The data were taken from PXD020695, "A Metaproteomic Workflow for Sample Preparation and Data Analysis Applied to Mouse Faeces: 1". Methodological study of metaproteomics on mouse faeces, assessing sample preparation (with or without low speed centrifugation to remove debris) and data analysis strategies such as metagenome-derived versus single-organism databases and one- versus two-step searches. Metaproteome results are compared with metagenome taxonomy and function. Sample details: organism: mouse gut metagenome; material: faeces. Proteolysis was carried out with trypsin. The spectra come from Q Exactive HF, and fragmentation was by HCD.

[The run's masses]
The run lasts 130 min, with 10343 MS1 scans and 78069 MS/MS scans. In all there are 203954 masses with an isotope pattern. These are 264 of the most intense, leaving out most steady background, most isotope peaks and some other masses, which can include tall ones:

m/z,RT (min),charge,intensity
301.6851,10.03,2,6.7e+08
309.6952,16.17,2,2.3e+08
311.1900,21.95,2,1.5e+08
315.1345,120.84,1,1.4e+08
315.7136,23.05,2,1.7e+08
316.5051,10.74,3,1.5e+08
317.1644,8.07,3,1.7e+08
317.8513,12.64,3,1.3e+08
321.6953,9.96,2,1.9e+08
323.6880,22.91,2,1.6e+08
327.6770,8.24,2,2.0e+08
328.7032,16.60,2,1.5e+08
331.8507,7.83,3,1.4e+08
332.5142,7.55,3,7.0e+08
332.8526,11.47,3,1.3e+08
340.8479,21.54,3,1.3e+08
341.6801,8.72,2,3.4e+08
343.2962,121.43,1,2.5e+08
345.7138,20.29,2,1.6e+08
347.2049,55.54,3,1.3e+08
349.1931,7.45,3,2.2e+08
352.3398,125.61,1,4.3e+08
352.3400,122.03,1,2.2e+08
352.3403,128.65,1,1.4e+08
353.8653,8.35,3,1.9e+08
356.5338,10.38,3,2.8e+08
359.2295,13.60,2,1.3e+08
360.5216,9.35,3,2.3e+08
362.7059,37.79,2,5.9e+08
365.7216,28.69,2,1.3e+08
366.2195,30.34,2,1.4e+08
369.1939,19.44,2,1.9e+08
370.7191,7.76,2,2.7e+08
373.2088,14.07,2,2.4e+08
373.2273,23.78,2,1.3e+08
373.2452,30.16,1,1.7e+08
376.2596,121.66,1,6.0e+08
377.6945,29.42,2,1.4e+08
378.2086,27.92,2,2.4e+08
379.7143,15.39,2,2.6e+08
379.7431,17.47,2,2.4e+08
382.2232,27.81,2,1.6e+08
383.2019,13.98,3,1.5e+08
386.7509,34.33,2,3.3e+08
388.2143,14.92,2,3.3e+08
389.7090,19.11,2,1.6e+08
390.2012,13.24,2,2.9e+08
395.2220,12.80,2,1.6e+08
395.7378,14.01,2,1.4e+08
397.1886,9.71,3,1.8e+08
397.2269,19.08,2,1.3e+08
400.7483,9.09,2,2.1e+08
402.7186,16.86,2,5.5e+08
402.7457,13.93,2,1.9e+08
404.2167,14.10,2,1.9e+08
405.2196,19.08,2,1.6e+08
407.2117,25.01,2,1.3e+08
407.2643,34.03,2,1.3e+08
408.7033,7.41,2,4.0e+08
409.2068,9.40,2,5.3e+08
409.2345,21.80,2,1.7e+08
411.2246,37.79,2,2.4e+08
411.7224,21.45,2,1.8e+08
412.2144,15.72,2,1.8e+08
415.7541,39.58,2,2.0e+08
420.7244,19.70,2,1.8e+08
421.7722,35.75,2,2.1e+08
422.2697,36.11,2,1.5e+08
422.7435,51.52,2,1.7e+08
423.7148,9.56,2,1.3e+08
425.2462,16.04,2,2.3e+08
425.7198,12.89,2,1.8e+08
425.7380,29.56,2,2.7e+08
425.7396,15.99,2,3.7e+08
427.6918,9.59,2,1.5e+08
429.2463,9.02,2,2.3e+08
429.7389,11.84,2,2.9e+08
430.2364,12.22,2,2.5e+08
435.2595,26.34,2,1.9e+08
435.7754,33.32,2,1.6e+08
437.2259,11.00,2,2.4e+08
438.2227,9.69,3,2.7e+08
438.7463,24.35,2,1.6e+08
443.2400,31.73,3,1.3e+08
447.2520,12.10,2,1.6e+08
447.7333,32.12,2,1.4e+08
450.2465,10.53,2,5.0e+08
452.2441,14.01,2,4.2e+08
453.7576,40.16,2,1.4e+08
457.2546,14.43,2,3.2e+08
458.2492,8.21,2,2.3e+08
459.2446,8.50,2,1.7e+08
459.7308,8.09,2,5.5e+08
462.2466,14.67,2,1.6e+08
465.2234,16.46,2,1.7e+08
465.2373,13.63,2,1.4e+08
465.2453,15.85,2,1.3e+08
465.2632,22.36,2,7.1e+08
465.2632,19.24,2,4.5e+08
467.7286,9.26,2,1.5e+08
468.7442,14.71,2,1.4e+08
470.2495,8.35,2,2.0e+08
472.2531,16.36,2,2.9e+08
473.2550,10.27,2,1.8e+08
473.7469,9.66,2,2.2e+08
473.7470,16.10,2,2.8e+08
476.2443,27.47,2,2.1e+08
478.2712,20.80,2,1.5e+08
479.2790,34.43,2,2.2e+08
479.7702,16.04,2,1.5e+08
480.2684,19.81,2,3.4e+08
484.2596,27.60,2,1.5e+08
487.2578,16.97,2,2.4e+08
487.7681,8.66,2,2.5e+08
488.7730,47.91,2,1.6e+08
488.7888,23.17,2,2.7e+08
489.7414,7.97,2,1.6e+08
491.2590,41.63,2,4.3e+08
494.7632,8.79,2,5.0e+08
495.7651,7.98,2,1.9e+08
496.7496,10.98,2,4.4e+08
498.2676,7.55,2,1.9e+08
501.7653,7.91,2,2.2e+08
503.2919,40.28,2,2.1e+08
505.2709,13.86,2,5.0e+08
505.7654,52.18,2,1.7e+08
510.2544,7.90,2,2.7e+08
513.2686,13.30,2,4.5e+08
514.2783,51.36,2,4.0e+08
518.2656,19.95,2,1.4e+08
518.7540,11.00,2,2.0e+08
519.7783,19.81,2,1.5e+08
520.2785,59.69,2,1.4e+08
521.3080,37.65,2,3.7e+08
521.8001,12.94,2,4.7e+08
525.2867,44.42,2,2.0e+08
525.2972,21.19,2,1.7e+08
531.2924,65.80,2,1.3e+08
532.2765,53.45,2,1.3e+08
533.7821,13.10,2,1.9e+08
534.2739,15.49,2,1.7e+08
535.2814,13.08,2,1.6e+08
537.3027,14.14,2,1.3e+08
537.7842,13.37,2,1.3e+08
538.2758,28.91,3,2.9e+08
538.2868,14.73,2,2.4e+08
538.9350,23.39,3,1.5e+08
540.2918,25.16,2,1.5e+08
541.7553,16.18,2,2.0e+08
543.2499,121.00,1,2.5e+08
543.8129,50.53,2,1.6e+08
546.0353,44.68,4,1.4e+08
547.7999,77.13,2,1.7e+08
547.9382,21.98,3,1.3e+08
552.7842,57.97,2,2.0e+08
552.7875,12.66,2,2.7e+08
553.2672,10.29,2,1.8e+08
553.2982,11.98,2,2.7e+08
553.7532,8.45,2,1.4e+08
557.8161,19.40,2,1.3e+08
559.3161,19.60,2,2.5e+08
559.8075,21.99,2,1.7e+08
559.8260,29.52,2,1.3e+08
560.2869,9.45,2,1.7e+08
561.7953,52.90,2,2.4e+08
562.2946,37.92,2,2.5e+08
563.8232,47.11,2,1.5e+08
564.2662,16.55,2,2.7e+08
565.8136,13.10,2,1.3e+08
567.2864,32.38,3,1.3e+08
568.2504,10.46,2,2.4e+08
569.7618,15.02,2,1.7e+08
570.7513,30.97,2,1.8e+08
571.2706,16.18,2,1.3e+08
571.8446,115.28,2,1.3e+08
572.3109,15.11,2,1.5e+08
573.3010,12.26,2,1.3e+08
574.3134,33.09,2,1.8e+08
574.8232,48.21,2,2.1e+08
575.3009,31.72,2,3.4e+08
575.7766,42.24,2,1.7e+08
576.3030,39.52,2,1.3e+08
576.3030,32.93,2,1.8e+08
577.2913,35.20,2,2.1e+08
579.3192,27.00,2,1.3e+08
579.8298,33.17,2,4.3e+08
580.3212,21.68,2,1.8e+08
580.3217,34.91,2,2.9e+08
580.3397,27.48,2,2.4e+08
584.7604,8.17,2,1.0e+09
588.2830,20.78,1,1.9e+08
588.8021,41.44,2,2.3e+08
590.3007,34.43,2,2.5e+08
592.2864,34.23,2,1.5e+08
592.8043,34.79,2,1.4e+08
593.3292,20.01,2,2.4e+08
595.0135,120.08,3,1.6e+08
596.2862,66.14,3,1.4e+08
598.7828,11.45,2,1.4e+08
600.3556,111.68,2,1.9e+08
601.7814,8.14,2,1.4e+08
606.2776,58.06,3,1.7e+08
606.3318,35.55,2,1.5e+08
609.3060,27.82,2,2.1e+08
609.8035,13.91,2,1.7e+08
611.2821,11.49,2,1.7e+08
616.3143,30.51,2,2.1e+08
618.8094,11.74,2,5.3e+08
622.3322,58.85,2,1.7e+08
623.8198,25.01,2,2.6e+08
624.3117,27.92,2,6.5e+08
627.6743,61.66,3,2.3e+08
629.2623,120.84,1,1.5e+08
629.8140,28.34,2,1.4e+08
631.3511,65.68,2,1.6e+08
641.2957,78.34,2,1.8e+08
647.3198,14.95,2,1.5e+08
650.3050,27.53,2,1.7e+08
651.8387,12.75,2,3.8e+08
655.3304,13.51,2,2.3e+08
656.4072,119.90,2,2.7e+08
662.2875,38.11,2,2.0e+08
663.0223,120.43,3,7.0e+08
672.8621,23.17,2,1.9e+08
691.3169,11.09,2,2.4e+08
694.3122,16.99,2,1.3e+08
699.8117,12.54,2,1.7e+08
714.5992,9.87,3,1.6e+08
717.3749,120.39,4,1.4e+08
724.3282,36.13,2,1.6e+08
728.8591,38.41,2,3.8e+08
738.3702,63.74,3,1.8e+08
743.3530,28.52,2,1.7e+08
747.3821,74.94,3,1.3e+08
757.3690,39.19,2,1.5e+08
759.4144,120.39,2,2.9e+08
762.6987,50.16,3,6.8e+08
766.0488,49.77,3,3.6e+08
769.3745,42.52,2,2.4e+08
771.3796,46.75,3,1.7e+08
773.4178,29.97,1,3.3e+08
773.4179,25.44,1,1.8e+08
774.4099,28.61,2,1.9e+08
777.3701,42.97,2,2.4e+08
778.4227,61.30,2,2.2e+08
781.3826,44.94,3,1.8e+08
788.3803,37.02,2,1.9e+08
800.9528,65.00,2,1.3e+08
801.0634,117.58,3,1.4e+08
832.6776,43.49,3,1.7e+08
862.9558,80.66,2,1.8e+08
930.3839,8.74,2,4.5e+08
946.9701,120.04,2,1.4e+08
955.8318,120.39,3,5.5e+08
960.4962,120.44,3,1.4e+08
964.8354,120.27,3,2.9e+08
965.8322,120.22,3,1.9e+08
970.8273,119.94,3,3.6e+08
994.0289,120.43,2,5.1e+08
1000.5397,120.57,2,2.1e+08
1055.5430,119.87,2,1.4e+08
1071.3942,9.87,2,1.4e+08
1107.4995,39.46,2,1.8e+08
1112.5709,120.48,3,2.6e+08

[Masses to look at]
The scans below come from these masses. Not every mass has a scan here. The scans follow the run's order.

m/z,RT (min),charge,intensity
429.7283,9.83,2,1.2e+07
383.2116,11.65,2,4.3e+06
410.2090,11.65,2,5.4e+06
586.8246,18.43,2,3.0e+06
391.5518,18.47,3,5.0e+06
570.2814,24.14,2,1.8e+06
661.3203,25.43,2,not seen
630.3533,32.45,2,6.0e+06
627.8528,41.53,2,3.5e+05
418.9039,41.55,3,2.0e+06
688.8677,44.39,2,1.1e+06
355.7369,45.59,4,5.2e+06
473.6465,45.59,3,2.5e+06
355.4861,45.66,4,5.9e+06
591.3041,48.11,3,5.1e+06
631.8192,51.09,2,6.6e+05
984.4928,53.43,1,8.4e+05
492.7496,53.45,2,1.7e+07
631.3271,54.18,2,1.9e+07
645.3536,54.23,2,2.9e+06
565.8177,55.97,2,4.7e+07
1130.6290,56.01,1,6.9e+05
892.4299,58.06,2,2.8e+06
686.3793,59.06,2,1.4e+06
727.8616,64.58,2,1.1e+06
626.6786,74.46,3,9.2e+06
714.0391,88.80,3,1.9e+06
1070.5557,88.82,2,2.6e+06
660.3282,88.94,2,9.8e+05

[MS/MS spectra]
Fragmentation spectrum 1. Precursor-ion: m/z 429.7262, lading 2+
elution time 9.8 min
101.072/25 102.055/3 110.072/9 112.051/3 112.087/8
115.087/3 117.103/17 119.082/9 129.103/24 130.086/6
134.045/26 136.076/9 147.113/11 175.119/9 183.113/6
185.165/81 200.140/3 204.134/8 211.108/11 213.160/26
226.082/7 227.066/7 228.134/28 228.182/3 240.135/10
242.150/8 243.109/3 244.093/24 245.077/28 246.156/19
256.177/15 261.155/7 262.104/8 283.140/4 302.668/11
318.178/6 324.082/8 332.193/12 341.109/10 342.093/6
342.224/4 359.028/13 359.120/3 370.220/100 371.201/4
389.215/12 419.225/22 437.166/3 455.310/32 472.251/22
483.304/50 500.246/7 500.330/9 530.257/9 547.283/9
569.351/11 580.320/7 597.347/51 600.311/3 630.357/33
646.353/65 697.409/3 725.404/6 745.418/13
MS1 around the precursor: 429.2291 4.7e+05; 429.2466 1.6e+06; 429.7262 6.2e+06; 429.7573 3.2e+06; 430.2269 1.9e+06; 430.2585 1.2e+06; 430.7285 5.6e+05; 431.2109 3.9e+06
ID: RVNLNQD
Est. probability: 0.98
Explained peaks:
mz,ion
101.072,immonium Q
112.087,immonium R-NH3
134.045,y1+
228.182,a2+
244.093,y2-H2O+
245.077,y2-NH3+
256.177,b2+
262.104,y2+
342.224,a3+
359.120,y3-NH3+
370.220,b3+
455.310,a4+
483.304,b4+
569.351,a5+
580.320,b5-NH3+
597.347,b5+
697.409,a6+
725.404,b6+

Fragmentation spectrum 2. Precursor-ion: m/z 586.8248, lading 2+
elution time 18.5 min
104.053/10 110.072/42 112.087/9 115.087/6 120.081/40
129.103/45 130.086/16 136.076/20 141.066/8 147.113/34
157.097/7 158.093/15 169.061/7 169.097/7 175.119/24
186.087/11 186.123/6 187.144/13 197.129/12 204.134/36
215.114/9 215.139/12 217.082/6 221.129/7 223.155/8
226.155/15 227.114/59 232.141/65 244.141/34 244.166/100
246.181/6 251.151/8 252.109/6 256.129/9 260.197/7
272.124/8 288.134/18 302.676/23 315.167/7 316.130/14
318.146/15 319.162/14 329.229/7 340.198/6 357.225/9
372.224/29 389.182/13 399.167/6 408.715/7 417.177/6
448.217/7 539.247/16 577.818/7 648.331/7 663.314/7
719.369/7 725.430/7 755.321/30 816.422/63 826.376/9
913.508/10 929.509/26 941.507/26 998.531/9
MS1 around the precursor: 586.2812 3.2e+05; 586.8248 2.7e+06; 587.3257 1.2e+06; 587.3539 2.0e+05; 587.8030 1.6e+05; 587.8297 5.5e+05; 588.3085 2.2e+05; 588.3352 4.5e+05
ID: SRLPASLSEGR
Est. probability: 0.99
Explained peaks:
mz,ion
112.087,immonium R-NH3
158.093,y1-NH3+
175.119,y1+
215.114,y2-NH3+
227.114,b2-NH3+
232.141,y2+
244.141,b2+
256.129,int. PAS
329.229,a3+
340.198,b3-NH3+
357.225,b3+
408.715,y8++
448.217,y4+
577.818,p-H2O++
648.331,y6+
719.369,y7+
725.430,b7+
816.422,y8+
913.508,a9+
929.509,y9+
941.507,b9+
998.531,b10+

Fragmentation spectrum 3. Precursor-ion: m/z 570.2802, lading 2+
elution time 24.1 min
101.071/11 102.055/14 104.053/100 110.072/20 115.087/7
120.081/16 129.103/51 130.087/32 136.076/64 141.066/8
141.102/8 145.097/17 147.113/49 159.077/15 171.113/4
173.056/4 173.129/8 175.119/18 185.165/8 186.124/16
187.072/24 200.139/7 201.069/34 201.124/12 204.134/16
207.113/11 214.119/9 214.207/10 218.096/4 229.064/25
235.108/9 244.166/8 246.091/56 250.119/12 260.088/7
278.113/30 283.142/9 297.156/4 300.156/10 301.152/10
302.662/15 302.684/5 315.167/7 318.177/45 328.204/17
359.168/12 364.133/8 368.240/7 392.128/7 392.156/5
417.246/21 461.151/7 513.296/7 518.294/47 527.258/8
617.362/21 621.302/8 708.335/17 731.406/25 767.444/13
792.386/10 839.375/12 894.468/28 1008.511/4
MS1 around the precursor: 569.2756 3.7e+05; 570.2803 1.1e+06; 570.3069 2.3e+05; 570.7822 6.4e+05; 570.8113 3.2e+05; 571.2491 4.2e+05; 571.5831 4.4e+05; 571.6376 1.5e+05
ID: MNYNVTVNGK
Est. probability: 0.99
Explained peaks:
mz,ion
104.053,immonium M
129.103,y1-H2O+
130.087,y1-NH3+
136.076,immonium Y
147.113,y1+
173.129,int. VT-CO
186.124,y2-H2O+
201.124,int. VT
204.134,y2+
214.119,int. NV
218.096,a2+
229.064,b2-NH3+
246.091,b2+
250.119,int. NY-CO
278.113,int. NY
297.156,int. NVT-H2O
301.152,y3-NH3+
315.167,int. NVT
318.177,y3+
392.128,b3-NH3+
392.156,int. NYN
417.246,y4+
518.294,y5+
617.362,y6+
731.406,y7+
894.468,y8+
1008.511,y9+

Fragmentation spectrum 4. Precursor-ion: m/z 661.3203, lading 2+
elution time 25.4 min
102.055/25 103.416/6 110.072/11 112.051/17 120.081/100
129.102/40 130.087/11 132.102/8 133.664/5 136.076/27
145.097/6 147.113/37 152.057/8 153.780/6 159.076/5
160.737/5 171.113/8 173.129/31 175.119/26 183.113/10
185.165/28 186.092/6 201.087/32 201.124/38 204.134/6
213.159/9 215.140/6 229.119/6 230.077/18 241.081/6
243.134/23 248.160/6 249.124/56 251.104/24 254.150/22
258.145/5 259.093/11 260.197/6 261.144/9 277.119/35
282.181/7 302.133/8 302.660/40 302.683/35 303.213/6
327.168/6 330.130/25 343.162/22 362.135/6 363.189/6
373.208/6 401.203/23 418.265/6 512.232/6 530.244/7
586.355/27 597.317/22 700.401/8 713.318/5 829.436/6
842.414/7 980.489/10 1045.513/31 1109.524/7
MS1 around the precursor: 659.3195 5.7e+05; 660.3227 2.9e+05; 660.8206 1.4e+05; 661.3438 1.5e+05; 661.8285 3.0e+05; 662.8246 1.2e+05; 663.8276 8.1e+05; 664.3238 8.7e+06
ID: FEESENPAGTIK
Est. probability: 0.99
Explained peaks:
mz,ion
102.055,immonium E
120.081,immonium F
129.102,y1-H2O+
130.087,y1-NH3+
147.113,y1+
249.124,a2+
260.197,y2+
277.119,b2+
327.168,int. PAGT
418.265,y4+
586.355,y6+
700.401,y7+
829.436,y8+
1045.513,y10+

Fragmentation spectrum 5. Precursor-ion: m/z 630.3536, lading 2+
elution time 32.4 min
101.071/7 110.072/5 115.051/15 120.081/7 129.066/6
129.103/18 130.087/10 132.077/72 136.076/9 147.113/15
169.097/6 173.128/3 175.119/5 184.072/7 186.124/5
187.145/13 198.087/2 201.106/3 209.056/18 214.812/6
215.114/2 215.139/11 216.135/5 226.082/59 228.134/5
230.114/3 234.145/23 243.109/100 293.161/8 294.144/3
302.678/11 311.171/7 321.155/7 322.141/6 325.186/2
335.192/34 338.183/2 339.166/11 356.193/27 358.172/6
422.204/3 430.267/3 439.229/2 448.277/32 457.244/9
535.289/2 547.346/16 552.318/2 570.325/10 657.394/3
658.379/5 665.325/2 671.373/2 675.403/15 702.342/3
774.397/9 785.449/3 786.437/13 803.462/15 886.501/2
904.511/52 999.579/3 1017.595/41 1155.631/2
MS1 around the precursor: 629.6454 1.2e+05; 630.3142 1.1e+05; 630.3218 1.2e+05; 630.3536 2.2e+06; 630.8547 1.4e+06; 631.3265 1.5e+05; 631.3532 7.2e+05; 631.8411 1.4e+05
ID: NQLTQQVLTSK
Est. probability: 0.99
Explained peaks:
mz,ion
101.071,immonium Q
129.103,y1-H2O+
130.087,y1-NH3+
147.113,y1+
187.145,int. LT-CO
215.114,a2+
215.139,int. LT
216.135,y2-H2O+
226.082,b2-NH3+
228.134,int. QV
230.114,int. TQ
234.145,y2+
243.109,b2+
335.192,y3+
338.183,b3-H2O+
339.166,b3-NH3+
356.193,b3+
358.172,int. TQQ
430.267,y4-H2O+
439.229,b4-H2O+
448.277,y4+
457.244,b4+
547.346,y5+
657.394,y6-H2O+
658.379,y6-NH3+
675.403,y6+
785.449,y7-H2O+
786.437,y7-NH3+
803.462,y7+
886.501,y8-H2O+
904.511,y8+
999.579,y9-H2O+
1017.595,y9+

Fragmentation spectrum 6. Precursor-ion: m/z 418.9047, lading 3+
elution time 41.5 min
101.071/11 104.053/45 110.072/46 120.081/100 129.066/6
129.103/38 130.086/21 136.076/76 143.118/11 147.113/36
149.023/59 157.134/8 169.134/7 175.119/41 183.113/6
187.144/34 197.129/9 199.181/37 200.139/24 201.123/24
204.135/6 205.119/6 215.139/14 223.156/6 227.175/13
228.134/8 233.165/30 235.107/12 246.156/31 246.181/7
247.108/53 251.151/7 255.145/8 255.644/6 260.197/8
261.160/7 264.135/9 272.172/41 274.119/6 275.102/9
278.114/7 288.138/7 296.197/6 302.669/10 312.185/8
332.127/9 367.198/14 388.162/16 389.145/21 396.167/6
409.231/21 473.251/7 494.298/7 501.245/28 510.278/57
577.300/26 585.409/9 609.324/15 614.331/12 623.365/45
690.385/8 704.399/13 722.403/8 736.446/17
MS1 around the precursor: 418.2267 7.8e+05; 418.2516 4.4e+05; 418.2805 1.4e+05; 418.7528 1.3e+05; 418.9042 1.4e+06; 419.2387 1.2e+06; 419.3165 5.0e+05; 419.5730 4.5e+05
ID: QYNLLLTHPR
Est. probability: 0.99
Explained peaks:
mz,ion
101.071,a1+
110.072,immonium H
136.076,immonium Y
175.119,y1+
205.119,y3++
255.145,y2-NH3+
255.644,y4++
264.135,a2+
272.172,y2+
274.119,b2-H2O+
275.102,b2-NH3+
312.185,y5++
388.162,b3-H2O+
389.145,b3-NH3+
409.231,y3+
501.245,b4-H2O+
510.278,y4+
614.331,b5-H2O+
623.365,y5+
736.446,y6+

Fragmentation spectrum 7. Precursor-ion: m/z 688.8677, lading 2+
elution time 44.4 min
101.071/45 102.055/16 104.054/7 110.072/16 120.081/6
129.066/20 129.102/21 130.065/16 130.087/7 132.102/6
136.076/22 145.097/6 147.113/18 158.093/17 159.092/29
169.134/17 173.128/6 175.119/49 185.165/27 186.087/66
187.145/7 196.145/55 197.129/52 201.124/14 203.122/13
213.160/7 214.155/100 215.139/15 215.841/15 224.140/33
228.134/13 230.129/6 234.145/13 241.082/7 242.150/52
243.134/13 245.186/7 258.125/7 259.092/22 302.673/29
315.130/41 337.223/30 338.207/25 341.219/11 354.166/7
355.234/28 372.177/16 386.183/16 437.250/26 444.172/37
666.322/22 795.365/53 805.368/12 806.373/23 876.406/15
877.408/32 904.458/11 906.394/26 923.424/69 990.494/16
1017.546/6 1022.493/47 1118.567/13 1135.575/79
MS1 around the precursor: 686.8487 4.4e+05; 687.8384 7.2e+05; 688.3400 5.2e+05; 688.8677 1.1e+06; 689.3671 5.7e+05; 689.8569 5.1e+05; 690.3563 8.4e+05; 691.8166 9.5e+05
ID: QILVQENDYVR
Est. probability: 0.99
Explained peaks:
mz,ion
101.071,a1+
102.055,immonium E
136.076,immonium Y
158.093,y1-NH3+
175.119,y1+
185.165,int. LV-CO
213.160,int. LV
214.155,a2+
224.140,b2-H2O+
228.134,int. VQ
242.150,b2+
337.223,b3-H2O+
338.207,b3-NH3+
341.219,int. LVQ
355.234,b3+
437.250,y3+
666.322,y5+
795.365,y6+
906.394,y7-NH3+
923.424,y7+
1022.493,y8+
1135.575,y9+

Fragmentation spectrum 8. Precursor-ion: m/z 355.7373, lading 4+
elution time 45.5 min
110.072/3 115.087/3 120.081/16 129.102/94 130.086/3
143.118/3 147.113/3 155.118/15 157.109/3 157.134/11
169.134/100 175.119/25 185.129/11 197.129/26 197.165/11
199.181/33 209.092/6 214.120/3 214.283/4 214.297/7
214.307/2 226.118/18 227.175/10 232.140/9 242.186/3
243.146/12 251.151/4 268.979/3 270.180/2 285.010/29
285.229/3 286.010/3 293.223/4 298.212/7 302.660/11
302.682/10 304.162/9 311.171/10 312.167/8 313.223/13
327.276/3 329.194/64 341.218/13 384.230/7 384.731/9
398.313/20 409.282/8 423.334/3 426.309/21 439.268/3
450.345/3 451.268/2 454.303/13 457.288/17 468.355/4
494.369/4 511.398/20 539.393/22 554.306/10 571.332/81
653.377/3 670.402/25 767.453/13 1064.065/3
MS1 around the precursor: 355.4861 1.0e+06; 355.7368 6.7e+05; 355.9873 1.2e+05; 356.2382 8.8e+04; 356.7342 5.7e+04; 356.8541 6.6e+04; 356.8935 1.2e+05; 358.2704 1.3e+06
ID: IIKLAIPVNKPGR isolated at M+1
Est. probability: 0.99
Explained peaks:
mz,ion
157.109,y1-H2O+
157.134,int. LA-CO
169.134,b3-H2O++
175.119,y1+
185.129,int. LA
197.129,int. PV
199.181,a2+
214.120,int. VN
227.175,b2+
232.140,y2+
242.186,int. IK
243.146,int. NK
298.212,int. LAI
311.171,int. PVN
312.167,y3-NH3+
313.223,int. KLA
327.276,a3+
329.194,y3+
384.230,y7++
384.731,y7++ 13C
426.309,int. IKLA
439.268,int. PVNK
450.345,b4-H2O+
457.288,y4+
468.355,b4+
511.398,a5+
539.393,b5+
554.306,y5-NH3+
571.332,y5+
653.377,y6-NH3+
670.402,y6+
767.453,y7+

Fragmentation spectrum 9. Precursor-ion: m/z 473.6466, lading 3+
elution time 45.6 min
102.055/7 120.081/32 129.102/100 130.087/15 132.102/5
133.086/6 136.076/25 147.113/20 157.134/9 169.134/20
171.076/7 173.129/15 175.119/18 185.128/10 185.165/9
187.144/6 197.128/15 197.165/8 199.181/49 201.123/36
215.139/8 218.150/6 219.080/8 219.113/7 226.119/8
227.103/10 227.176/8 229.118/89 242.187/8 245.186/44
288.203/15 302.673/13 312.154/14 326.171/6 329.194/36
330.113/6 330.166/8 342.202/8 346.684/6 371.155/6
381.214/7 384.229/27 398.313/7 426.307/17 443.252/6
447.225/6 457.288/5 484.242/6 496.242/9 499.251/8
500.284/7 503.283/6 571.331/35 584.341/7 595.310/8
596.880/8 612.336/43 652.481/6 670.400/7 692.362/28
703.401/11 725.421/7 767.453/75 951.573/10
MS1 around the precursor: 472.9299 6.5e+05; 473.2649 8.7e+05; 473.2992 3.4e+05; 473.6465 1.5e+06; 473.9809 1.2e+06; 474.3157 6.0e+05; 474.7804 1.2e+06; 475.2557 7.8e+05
ID: IIKLAIPVNKPGR
Est. probability: 0.99
Explained peaks:
mz,ion
169.134,b3-H2O++
175.119,y1+
199.181,a2+
227.176,b2+
329.194,y3+
384.229,y7++
426.307,int. IKLA
457.288,y4+
571.331,y5+
596.880,y11++
652.481,b6+
670.400,y6+
767.453,y7+
951.573,y9+

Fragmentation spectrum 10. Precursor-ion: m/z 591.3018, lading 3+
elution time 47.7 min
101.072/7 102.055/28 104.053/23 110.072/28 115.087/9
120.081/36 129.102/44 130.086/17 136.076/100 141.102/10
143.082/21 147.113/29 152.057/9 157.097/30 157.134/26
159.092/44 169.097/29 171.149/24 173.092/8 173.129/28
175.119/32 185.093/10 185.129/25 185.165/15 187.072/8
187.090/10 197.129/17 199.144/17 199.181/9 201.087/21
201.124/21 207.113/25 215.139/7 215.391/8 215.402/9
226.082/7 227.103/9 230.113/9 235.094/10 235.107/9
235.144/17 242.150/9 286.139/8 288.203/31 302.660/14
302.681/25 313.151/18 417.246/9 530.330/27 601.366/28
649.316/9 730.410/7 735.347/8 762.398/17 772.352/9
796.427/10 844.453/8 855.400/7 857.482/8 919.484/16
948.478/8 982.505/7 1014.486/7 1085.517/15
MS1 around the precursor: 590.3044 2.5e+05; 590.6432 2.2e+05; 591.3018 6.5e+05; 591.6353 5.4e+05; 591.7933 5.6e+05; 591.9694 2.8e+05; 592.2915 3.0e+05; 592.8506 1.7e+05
ID: AAVPSGASTGENEAIELR
Est. probability: 0.99
Explained peaks:
mz,ion
102.055,immonium E
115.087,a2+
143.082,b2+
175.119,y1+
242.150,b3+
288.203,y2+
417.246,y3+
530.330,y4+
601.366,y5+
730.410,y6+
844.453,y7+

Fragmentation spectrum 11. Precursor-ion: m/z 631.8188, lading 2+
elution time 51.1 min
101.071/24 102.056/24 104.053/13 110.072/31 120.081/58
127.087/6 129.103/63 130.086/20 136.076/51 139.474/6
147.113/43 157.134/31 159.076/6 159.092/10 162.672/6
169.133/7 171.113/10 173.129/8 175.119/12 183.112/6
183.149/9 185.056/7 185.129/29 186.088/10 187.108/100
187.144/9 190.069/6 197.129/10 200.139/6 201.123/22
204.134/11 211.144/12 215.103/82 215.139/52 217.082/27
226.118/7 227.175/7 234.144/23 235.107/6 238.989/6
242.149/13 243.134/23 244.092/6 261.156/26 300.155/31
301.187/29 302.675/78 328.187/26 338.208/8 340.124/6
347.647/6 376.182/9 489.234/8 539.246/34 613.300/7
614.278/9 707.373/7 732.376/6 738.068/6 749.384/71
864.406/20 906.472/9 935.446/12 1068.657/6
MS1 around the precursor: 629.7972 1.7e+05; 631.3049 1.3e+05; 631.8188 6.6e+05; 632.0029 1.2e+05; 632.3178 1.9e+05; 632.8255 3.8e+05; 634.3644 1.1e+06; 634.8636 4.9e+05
ID: DVLADPIYN(+0.98)NK
Est. probability: 0.90
Not ruled out: DVLADPIYNN(+0.98)K (0.10)
The fragments leave the site open.
Explained peaks, taking the likeliest candidate:
mz,ion
129.103,y1-H2O+
130.086,y1-NH3+
136.076,immonium Y
147.113,y1+
187.108,a2+
215.103,b2+
261.156,y2+
300.155,int. LAD
328.187,b3+
376.182,y3+
489.234,int. DPIY
539.246,y4+
749.384,y6+
864.406,y7+
935.446,y8+

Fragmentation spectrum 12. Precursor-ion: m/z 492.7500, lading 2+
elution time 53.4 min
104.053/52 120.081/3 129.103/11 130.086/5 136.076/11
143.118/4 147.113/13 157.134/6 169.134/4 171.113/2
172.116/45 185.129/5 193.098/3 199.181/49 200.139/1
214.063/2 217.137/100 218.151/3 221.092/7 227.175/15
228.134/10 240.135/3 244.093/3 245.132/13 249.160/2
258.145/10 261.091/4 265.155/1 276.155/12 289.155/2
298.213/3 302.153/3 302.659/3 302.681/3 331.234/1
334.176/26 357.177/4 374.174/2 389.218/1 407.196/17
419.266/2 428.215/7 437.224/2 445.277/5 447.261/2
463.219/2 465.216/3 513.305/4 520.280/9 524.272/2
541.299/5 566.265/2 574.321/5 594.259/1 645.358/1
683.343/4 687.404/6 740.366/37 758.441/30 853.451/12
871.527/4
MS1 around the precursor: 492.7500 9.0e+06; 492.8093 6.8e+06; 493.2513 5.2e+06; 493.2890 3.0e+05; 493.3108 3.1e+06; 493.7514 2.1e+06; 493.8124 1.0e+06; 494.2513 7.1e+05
ID: MLGYLMEK
Est. probability: 0.99
Explained peaks:
mz,ion
104.053,immonium M
129.103,y1-H2O+
130.086,y1-NH3+
136.076,immonium Y
143.118,int. LG-CO
147.113,y1+
171.113,int. LG
193.098,int. GY-CO
217.137,a2+
221.092,int. GY
245.132,b2+
258.145,y2-H2O+
261.091,int. ME
276.155,y2+
302.153,b3+
334.176,int. LGY
374.174,int. LME
407.196,y3+
437.224,a4+
447.261,int. LGYL
465.216,b4+
520.280,y4+
683.343,y5+
740.366,y6+
853.451,y7+

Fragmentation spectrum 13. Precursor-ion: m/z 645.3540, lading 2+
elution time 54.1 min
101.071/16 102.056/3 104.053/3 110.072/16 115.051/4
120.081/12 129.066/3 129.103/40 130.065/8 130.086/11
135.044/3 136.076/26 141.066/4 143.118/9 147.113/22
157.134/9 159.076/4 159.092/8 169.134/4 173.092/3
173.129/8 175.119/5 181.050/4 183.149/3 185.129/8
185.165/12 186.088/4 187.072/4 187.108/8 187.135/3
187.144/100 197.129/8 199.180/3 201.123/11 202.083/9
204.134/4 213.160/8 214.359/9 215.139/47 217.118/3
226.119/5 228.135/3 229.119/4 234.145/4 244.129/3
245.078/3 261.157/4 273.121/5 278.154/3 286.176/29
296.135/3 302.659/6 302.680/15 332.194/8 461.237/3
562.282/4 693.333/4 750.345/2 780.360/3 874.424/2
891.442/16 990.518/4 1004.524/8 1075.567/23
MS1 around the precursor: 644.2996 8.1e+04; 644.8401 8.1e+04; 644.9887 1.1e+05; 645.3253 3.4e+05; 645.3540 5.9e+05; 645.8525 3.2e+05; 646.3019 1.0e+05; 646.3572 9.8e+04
ID: TIALSEITEANK
Est. probability: 0.99
Explained peaks:
mz,ion
102.056,immonium E
129.103,y1-H2O+
130.086,y1-NH3+
147.113,y1+
157.134,int. IA-CO
173.129,int. LS-CO
185.129,int. IA
186.088,int. AN
187.144,a2+
197.129,b2-H2O+
201.123,int. LS
215.139,b2+
244.129,y2-NH3+
261.157,y2+
286.176,b3+
332.194,y3+
461.237,y4+
562.282,y5+
874.424,y8-NH3+
891.442,y8+
1004.524,y9+
1075.567,y10+

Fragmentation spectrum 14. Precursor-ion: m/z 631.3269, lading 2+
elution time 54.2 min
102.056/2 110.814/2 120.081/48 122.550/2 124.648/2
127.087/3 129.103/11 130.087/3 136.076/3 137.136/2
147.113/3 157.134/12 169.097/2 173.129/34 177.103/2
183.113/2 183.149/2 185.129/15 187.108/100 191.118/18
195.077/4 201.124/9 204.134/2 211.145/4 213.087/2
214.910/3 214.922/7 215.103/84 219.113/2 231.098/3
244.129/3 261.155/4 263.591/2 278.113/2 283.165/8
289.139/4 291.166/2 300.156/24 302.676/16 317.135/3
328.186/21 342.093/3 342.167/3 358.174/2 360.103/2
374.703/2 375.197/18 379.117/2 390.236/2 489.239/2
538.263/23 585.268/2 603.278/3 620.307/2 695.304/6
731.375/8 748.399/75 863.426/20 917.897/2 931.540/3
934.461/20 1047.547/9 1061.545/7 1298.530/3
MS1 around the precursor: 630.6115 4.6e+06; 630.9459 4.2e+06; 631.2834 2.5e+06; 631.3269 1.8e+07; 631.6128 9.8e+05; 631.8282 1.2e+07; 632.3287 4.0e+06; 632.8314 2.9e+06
Compared with scan 11, the neutral mass is about 0.98 Da lighter. Recurring here: that scan's b2+, b3+, y1+ and y2+. Moved by the same mass: scan 11's y3+ to 375.197, y4+ to 538.263, y6+ to 748.399, y7+ to 863.426, y8+ to 934.461.
ID: DVLADPIYNNK
Est. probability: 0.99
Explained peaks:
mz,ion
129.103,y1-H2O+
130.087,y1-NH3+
136.076,immonium Y
147.113,y1+
157.134,int. LA-CO
183.149,int. PI-CO
185.129,int. LA
187.108,a2+
211.145,int. PI
213.087,int. DP
215.103,b2+
244.129,y2-NH3+
261.155,y2+
278.113,int. YN
300.156,int. LAD
328.186,b3+
358.174,y3-NH3+
374.703,y6++
375.197,y3+
538.263,y4+
731.375,y6-NH3+
748.399,y6+
863.426,y7+
934.461,y8+
1047.547,y9+

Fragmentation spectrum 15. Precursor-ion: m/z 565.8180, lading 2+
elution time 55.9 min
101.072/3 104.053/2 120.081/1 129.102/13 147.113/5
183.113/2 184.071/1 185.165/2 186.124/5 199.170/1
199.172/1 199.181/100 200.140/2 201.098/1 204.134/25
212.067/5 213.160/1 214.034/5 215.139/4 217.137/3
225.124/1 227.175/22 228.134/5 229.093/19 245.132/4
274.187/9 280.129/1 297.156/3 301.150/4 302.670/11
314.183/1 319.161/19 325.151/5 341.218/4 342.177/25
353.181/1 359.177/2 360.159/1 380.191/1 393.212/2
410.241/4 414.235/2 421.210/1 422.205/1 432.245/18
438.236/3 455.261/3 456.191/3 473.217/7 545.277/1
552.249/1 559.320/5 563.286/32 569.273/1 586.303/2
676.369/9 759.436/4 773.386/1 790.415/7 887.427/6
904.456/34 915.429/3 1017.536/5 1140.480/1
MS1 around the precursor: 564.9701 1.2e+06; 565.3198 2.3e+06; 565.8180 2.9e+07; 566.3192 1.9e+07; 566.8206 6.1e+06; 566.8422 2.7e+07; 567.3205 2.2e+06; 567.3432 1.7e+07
ID: LINNIMLDGK
Est. probability: 0.99
Explained peaks:
mz,ion
104.053,immonium M
129.102,y1-H2O+
147.113,y1+
186.124,y2-H2O+
199.181,a2+
200.140,int. IN-CO
201.098,int. NN-CO
204.134,y2+
217.137,int. IM-CO
227.175,b2+
228.134,int. IN
229.093,int. NN
245.132,int. IM
301.150,y3-H2O+
319.161,y3+
341.218,b3+
342.177,int. INN
359.177,int. NIM
360.159,int. MLD
414.235,y4-H2O+
432.245,y4+
438.236,b4-NH3+
455.261,b4+
473.217,int. NNIM
545.277,y5-H2O+
563.286,y5+
676.369,y6+
773.386,y7-NH3+
790.415,y7+
887.427,y8-NH3+
904.456,y8+
1017.536,y9+

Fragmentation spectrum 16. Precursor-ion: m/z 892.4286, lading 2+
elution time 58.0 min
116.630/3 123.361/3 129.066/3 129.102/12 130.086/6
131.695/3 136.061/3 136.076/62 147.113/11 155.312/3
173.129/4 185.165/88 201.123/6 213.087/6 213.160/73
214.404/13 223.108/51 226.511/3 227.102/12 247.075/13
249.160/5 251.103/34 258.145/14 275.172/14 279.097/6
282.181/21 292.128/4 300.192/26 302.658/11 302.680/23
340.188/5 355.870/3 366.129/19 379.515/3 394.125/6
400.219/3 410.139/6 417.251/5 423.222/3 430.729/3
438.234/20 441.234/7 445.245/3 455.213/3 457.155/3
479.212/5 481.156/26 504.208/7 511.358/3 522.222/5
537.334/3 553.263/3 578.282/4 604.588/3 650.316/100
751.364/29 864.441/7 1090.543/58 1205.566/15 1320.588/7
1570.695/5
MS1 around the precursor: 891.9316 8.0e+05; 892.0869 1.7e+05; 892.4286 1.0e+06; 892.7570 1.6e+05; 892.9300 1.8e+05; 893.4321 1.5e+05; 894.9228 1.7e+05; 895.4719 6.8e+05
ID: VLSYDDPELTPDYQK isolated at M+1
Est. probability: 0.99
Explained peaks:
mz,ion
129.102,y1-H2O+
130.086,y1-NH3+
136.076,immonium Y
147.113,y1+
173.129,int. LS-CO
185.165,a2+
201.123,int. LS
213.087,int. DP
213.160,b2+
223.108,int. SY-CO
227.102,int. PE
251.103,int. SY
258.145,y2-NH3+
275.172,y2+
279.097,int. YD
282.181,b3-H2O+
292.128,int. YQ
300.192,b3+
340.188,int. PEL
366.129,int. SYD
394.125,int. YDD
438.234,y3+
441.234,int. PELT
445.245,b4-H2O+
455.213,int. DPEL
457.155,int. DDPE
479.212,int. LSYD
481.156,int. SYDD
504.208,int. PDYQ
553.263,y4+
578.282,b5+
650.316,y5+
751.364,y6+
864.441,y7+
1090.543,y9+
1205.566,y10+
1320.588,y11+
1570.695,y13+

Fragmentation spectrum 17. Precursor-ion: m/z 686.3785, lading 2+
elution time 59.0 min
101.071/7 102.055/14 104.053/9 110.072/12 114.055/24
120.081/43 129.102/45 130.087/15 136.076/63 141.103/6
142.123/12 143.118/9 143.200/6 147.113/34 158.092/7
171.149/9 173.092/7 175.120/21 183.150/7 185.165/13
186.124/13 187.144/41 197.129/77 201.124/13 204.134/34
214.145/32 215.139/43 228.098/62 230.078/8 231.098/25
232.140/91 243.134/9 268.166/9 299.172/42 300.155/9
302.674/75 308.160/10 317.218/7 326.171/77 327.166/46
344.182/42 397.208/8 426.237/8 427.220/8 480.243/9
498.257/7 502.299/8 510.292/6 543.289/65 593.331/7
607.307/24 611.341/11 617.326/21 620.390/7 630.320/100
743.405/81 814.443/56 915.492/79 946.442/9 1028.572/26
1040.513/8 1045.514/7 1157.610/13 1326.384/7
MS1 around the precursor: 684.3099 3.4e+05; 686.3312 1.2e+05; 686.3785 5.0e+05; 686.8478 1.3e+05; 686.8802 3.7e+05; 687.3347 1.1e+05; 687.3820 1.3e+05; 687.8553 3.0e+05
ID: LTELTAISPVDGR
Est. probability: 0.99
Explained peaks:
mz,ion
102.055,immonium E
158.092,y1-NH3+
173.092,int. TA
175.120,y1+
187.144,a2+
197.129,b2-H2O+
201.124,int. IS
215.139,b2+
231.098,int. TE
232.140,y2+
243.134,int. EL
326.171,b3-H2O+
344.182,b3+
543.289,y5+
611.341,b6-H2O+
630.320,y6+
743.405,y7+
814.443,y8+
915.492,y9+
1028.572,y10+
1157.610,y11+

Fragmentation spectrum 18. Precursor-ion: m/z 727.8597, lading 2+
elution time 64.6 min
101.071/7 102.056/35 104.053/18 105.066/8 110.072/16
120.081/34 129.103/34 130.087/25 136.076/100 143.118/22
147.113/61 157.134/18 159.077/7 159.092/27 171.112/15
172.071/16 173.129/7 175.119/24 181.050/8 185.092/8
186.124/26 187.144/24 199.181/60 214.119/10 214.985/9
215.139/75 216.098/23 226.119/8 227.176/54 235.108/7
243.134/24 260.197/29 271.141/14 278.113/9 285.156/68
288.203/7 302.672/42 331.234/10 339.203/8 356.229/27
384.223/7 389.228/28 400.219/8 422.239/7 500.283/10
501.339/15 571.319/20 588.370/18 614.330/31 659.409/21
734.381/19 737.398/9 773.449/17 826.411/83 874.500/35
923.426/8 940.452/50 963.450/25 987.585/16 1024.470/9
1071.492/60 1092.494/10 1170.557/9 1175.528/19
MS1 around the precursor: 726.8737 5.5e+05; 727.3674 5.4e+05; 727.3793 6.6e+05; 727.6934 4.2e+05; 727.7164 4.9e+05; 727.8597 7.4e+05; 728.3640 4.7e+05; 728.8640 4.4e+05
ID: IGNVMNPDLYYR
Est. probability: 0.99
Explained peaks:
mz,ion
104.053,immonium M
136.076,immonium Y
143.118,a2+
171.112,b2+
175.119,y1+
271.141,int. GNV
285.156,b3+
356.229,a4+
384.223,b4+
614.330,y4+
826.411,y6+
923.426,y7-NH3+
940.452,y7+
1071.492,y8+
1170.557,y9+

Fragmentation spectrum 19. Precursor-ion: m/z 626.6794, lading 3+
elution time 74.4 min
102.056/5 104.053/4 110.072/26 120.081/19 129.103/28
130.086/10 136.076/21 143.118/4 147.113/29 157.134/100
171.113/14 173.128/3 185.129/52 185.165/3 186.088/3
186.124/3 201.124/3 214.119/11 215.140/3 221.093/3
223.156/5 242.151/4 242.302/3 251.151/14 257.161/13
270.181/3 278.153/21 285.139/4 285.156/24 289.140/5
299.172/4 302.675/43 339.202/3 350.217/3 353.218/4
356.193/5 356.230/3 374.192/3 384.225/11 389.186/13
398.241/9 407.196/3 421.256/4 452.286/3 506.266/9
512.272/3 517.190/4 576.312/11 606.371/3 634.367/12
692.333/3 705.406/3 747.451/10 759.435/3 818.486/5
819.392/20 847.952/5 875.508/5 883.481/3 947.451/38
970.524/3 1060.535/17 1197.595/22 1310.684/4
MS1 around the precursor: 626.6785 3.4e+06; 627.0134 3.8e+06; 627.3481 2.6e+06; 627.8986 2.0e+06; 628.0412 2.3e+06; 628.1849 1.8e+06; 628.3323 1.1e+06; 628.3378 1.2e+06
ID: LAGGVAVLHIGAPSEVEMK
Est. probability: 0.99
Explained peaks:
mz,ion
102.056,immonium E
104.053,immonium M
110.072,immonium H
129.103,y1-H2O+
130.086,y1-NH3+
143.118,int. VA-CO
147.113,y1+
157.134,a2+
171.113,int. VA
185.129,b2+
186.088,int. AGG
214.119,int. GGV
223.156,int. LH-CO
242.151,b3+
251.151,int. LH
270.181,int. VAV
278.153,y2+
285.156,int. AGGV
299.172,b4+
339.202,int. IGAP
350.217,int. VLH
389.186,y3-H2O+
398.241,b5+
407.196,y3+
421.256,int. AVLH
506.266,y4+
818.486,b9+
819.392,y7+
947.451,y9+
1060.535,y10+
1197.595,y11+
1310.684,y12+

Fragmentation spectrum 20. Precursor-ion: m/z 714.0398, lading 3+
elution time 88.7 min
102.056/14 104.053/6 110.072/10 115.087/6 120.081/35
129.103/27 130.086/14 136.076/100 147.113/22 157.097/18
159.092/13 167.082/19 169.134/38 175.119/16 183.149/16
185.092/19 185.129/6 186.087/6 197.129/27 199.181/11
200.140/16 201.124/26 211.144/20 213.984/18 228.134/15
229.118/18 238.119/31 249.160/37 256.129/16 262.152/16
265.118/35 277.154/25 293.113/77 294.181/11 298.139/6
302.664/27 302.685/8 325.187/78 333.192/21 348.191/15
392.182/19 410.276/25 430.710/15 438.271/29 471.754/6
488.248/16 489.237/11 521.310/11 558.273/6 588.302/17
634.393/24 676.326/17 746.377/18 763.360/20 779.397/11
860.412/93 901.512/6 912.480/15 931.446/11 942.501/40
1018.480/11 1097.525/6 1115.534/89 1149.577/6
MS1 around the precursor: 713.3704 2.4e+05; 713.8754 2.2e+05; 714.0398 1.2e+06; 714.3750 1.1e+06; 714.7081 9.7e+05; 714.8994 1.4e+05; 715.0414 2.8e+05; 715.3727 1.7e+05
ID: YEVPVPLNIPSAPSSTPESR
Est. probability: 0.99
Explained peaks:
mz,ion
102.056,immonium E
136.076,immonium Y
157.097,int. PS-CO
167.082,int. PS-H2O
169.134,int. VP-CO
175.119,y1+
183.149,int. PL-CO
185.092,int. PS
197.129,int. VP
200.140,int. LN-CO
201.124,int. EV-CO
211.144,int. PL
228.134,int. LN
229.118,int. EV
238.119,int. PSA-H2O
256.129,int. PSA
262.152,y2+
265.118,a2+
293.113,b2+
294.181,int. PVP
325.187,int. PLN
392.182,b3+
430.710,y8++
438.271,int. PLNI
488.248,y4+
489.237,b4+
521.310,int. PVPLN
558.273,y11++
588.302,b5+
634.393,int. PVPLNI
676.326,y6+
763.360,y7+
860.412,y8+
912.480,b8+
931.446,y9+
1018.480,y10+
1097.525,y11-H2O+
1115.534,y11+

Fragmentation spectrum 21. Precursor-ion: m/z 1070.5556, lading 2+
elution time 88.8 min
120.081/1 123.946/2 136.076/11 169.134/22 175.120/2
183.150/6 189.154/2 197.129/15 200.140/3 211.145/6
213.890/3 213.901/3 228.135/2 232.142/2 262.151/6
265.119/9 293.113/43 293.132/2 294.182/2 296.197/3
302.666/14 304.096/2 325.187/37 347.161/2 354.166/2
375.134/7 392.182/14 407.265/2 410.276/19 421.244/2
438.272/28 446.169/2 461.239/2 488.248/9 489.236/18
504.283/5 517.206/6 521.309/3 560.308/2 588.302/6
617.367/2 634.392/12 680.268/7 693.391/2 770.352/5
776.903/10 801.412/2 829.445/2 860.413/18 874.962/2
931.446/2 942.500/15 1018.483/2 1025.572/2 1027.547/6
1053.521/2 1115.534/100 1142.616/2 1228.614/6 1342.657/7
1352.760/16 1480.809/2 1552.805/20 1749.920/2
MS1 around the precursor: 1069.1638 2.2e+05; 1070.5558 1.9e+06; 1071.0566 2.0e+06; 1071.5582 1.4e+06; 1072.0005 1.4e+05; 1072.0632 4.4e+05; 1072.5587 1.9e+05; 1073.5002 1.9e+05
The same neutral mass as scan 20, in a different charge state and at about the same time. Shared peaks include that scan's b5+, y1+, y2+, y4+, y8+, y9+, y10+ and y11+.
ID: YEVPVPLNIPSAPSSTPESR
Est. probability: 0.99
Explained peaks:
mz,ion
136.076,immonium Y
169.134,int. VP-CO
175.120,y1+
183.150,int. PL-CO
197.129,int. VP
200.140,int. LN-CO
211.145,int. PL
228.135,int. LN
262.151,y2+
265.119,a2+
293.113,b2+
294.182,int. PVP
296.197,int. VPV
325.187,int. PLN
392.182,b3+
407.265,int. PVPL
438.272,int. PLNI
461.239,a4+
488.248,y4+
489.236,b4+
521.309,int. PVPLN
560.308,a5+
588.302,b5+
634.392,int. PVPLNI
776.903,y15++
860.413,y8+
874.962,y17++
931.446,y9+
1018.483,y10+
1025.572,b9+
1115.534,y11+
1228.614,y12+
1342.657,y13+
1552.805,y15+
1749.920,b17+

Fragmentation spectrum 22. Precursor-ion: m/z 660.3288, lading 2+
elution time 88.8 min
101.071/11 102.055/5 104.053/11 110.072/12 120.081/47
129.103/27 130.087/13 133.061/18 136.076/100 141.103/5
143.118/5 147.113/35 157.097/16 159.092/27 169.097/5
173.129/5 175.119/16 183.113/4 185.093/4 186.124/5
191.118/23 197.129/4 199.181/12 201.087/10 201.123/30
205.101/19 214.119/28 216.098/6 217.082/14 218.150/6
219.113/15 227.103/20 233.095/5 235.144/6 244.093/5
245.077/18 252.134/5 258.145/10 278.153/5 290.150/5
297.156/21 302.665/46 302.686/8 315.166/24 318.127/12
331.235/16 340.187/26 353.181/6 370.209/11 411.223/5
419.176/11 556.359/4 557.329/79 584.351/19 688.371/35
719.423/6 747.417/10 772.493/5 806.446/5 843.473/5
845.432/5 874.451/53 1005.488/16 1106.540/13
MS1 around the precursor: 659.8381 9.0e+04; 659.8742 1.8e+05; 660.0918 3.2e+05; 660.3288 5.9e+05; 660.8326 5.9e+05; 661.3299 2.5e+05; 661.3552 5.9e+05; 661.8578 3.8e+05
ID: GGVTMWMPEIAK
Est. probability: 0.99
Explained peaks:
mz,ion
102.055,immonium E
104.053,immonium M
129.103,y1-H2O+
130.087,y1-NH3+
147.113,y1+
159.092,immonium W
186.124,a3+
201.123,y2-NH3+
214.119,b3+
218.150,y2+
258.145,int. GVT
297.156,b4-H2O+
315.166,b4+
331.235,y3+
340.187,int. PEI
411.223,int. PEIA
419.176,int. TMW
557.329,y5+
688.371,y6+
874.451,y7+
1005.488,y8+
1106.540,y9+

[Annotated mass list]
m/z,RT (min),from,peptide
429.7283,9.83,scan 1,RVNLNQD
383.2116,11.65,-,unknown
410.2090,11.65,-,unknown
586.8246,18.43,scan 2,SRLPASLSEGR
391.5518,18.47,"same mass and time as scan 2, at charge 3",SRLPASLSEGR
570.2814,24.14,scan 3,MNYNVTVNGK
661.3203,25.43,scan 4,FEESENPAGTIK
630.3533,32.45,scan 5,NQLTQQVLTSK
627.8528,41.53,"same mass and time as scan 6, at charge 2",QYNLLLTHPR
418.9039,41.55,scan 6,QYNLLLTHPR
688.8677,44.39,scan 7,QILVQENDYVR
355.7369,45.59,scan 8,IIKLAIPVNKPGR isolated at M+1
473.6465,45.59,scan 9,IIKLAIPVNKPGR
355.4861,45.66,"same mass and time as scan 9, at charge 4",IIKLAIPVNKPGR
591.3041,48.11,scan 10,AAVPSGASTGENEAIELR
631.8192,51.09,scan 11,DVLADPIYN(+0.98)NK (site uncertain)
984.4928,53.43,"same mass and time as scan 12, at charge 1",MLGYLMEK
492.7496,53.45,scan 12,MLGYLMEK
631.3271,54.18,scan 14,DVLADPIYNNK
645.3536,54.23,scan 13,TIALSEITEANK
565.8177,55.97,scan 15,LINNIMLDGK
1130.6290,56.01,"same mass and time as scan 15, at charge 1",LINNIMLDGK
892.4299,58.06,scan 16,VLSYDDPELTPDYQK isolated at M+1
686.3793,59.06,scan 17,LTELTAISPVDGR
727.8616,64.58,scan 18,IGNVMNPDLYYR
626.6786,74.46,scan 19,LAGGVAVLHIGAPSEVEMK
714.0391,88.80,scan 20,YEVPVPLNIPSAPSSTPESR
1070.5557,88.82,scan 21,YEVPVPLNIPSAPSSTPESR
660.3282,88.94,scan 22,GGVTMWMPEIAK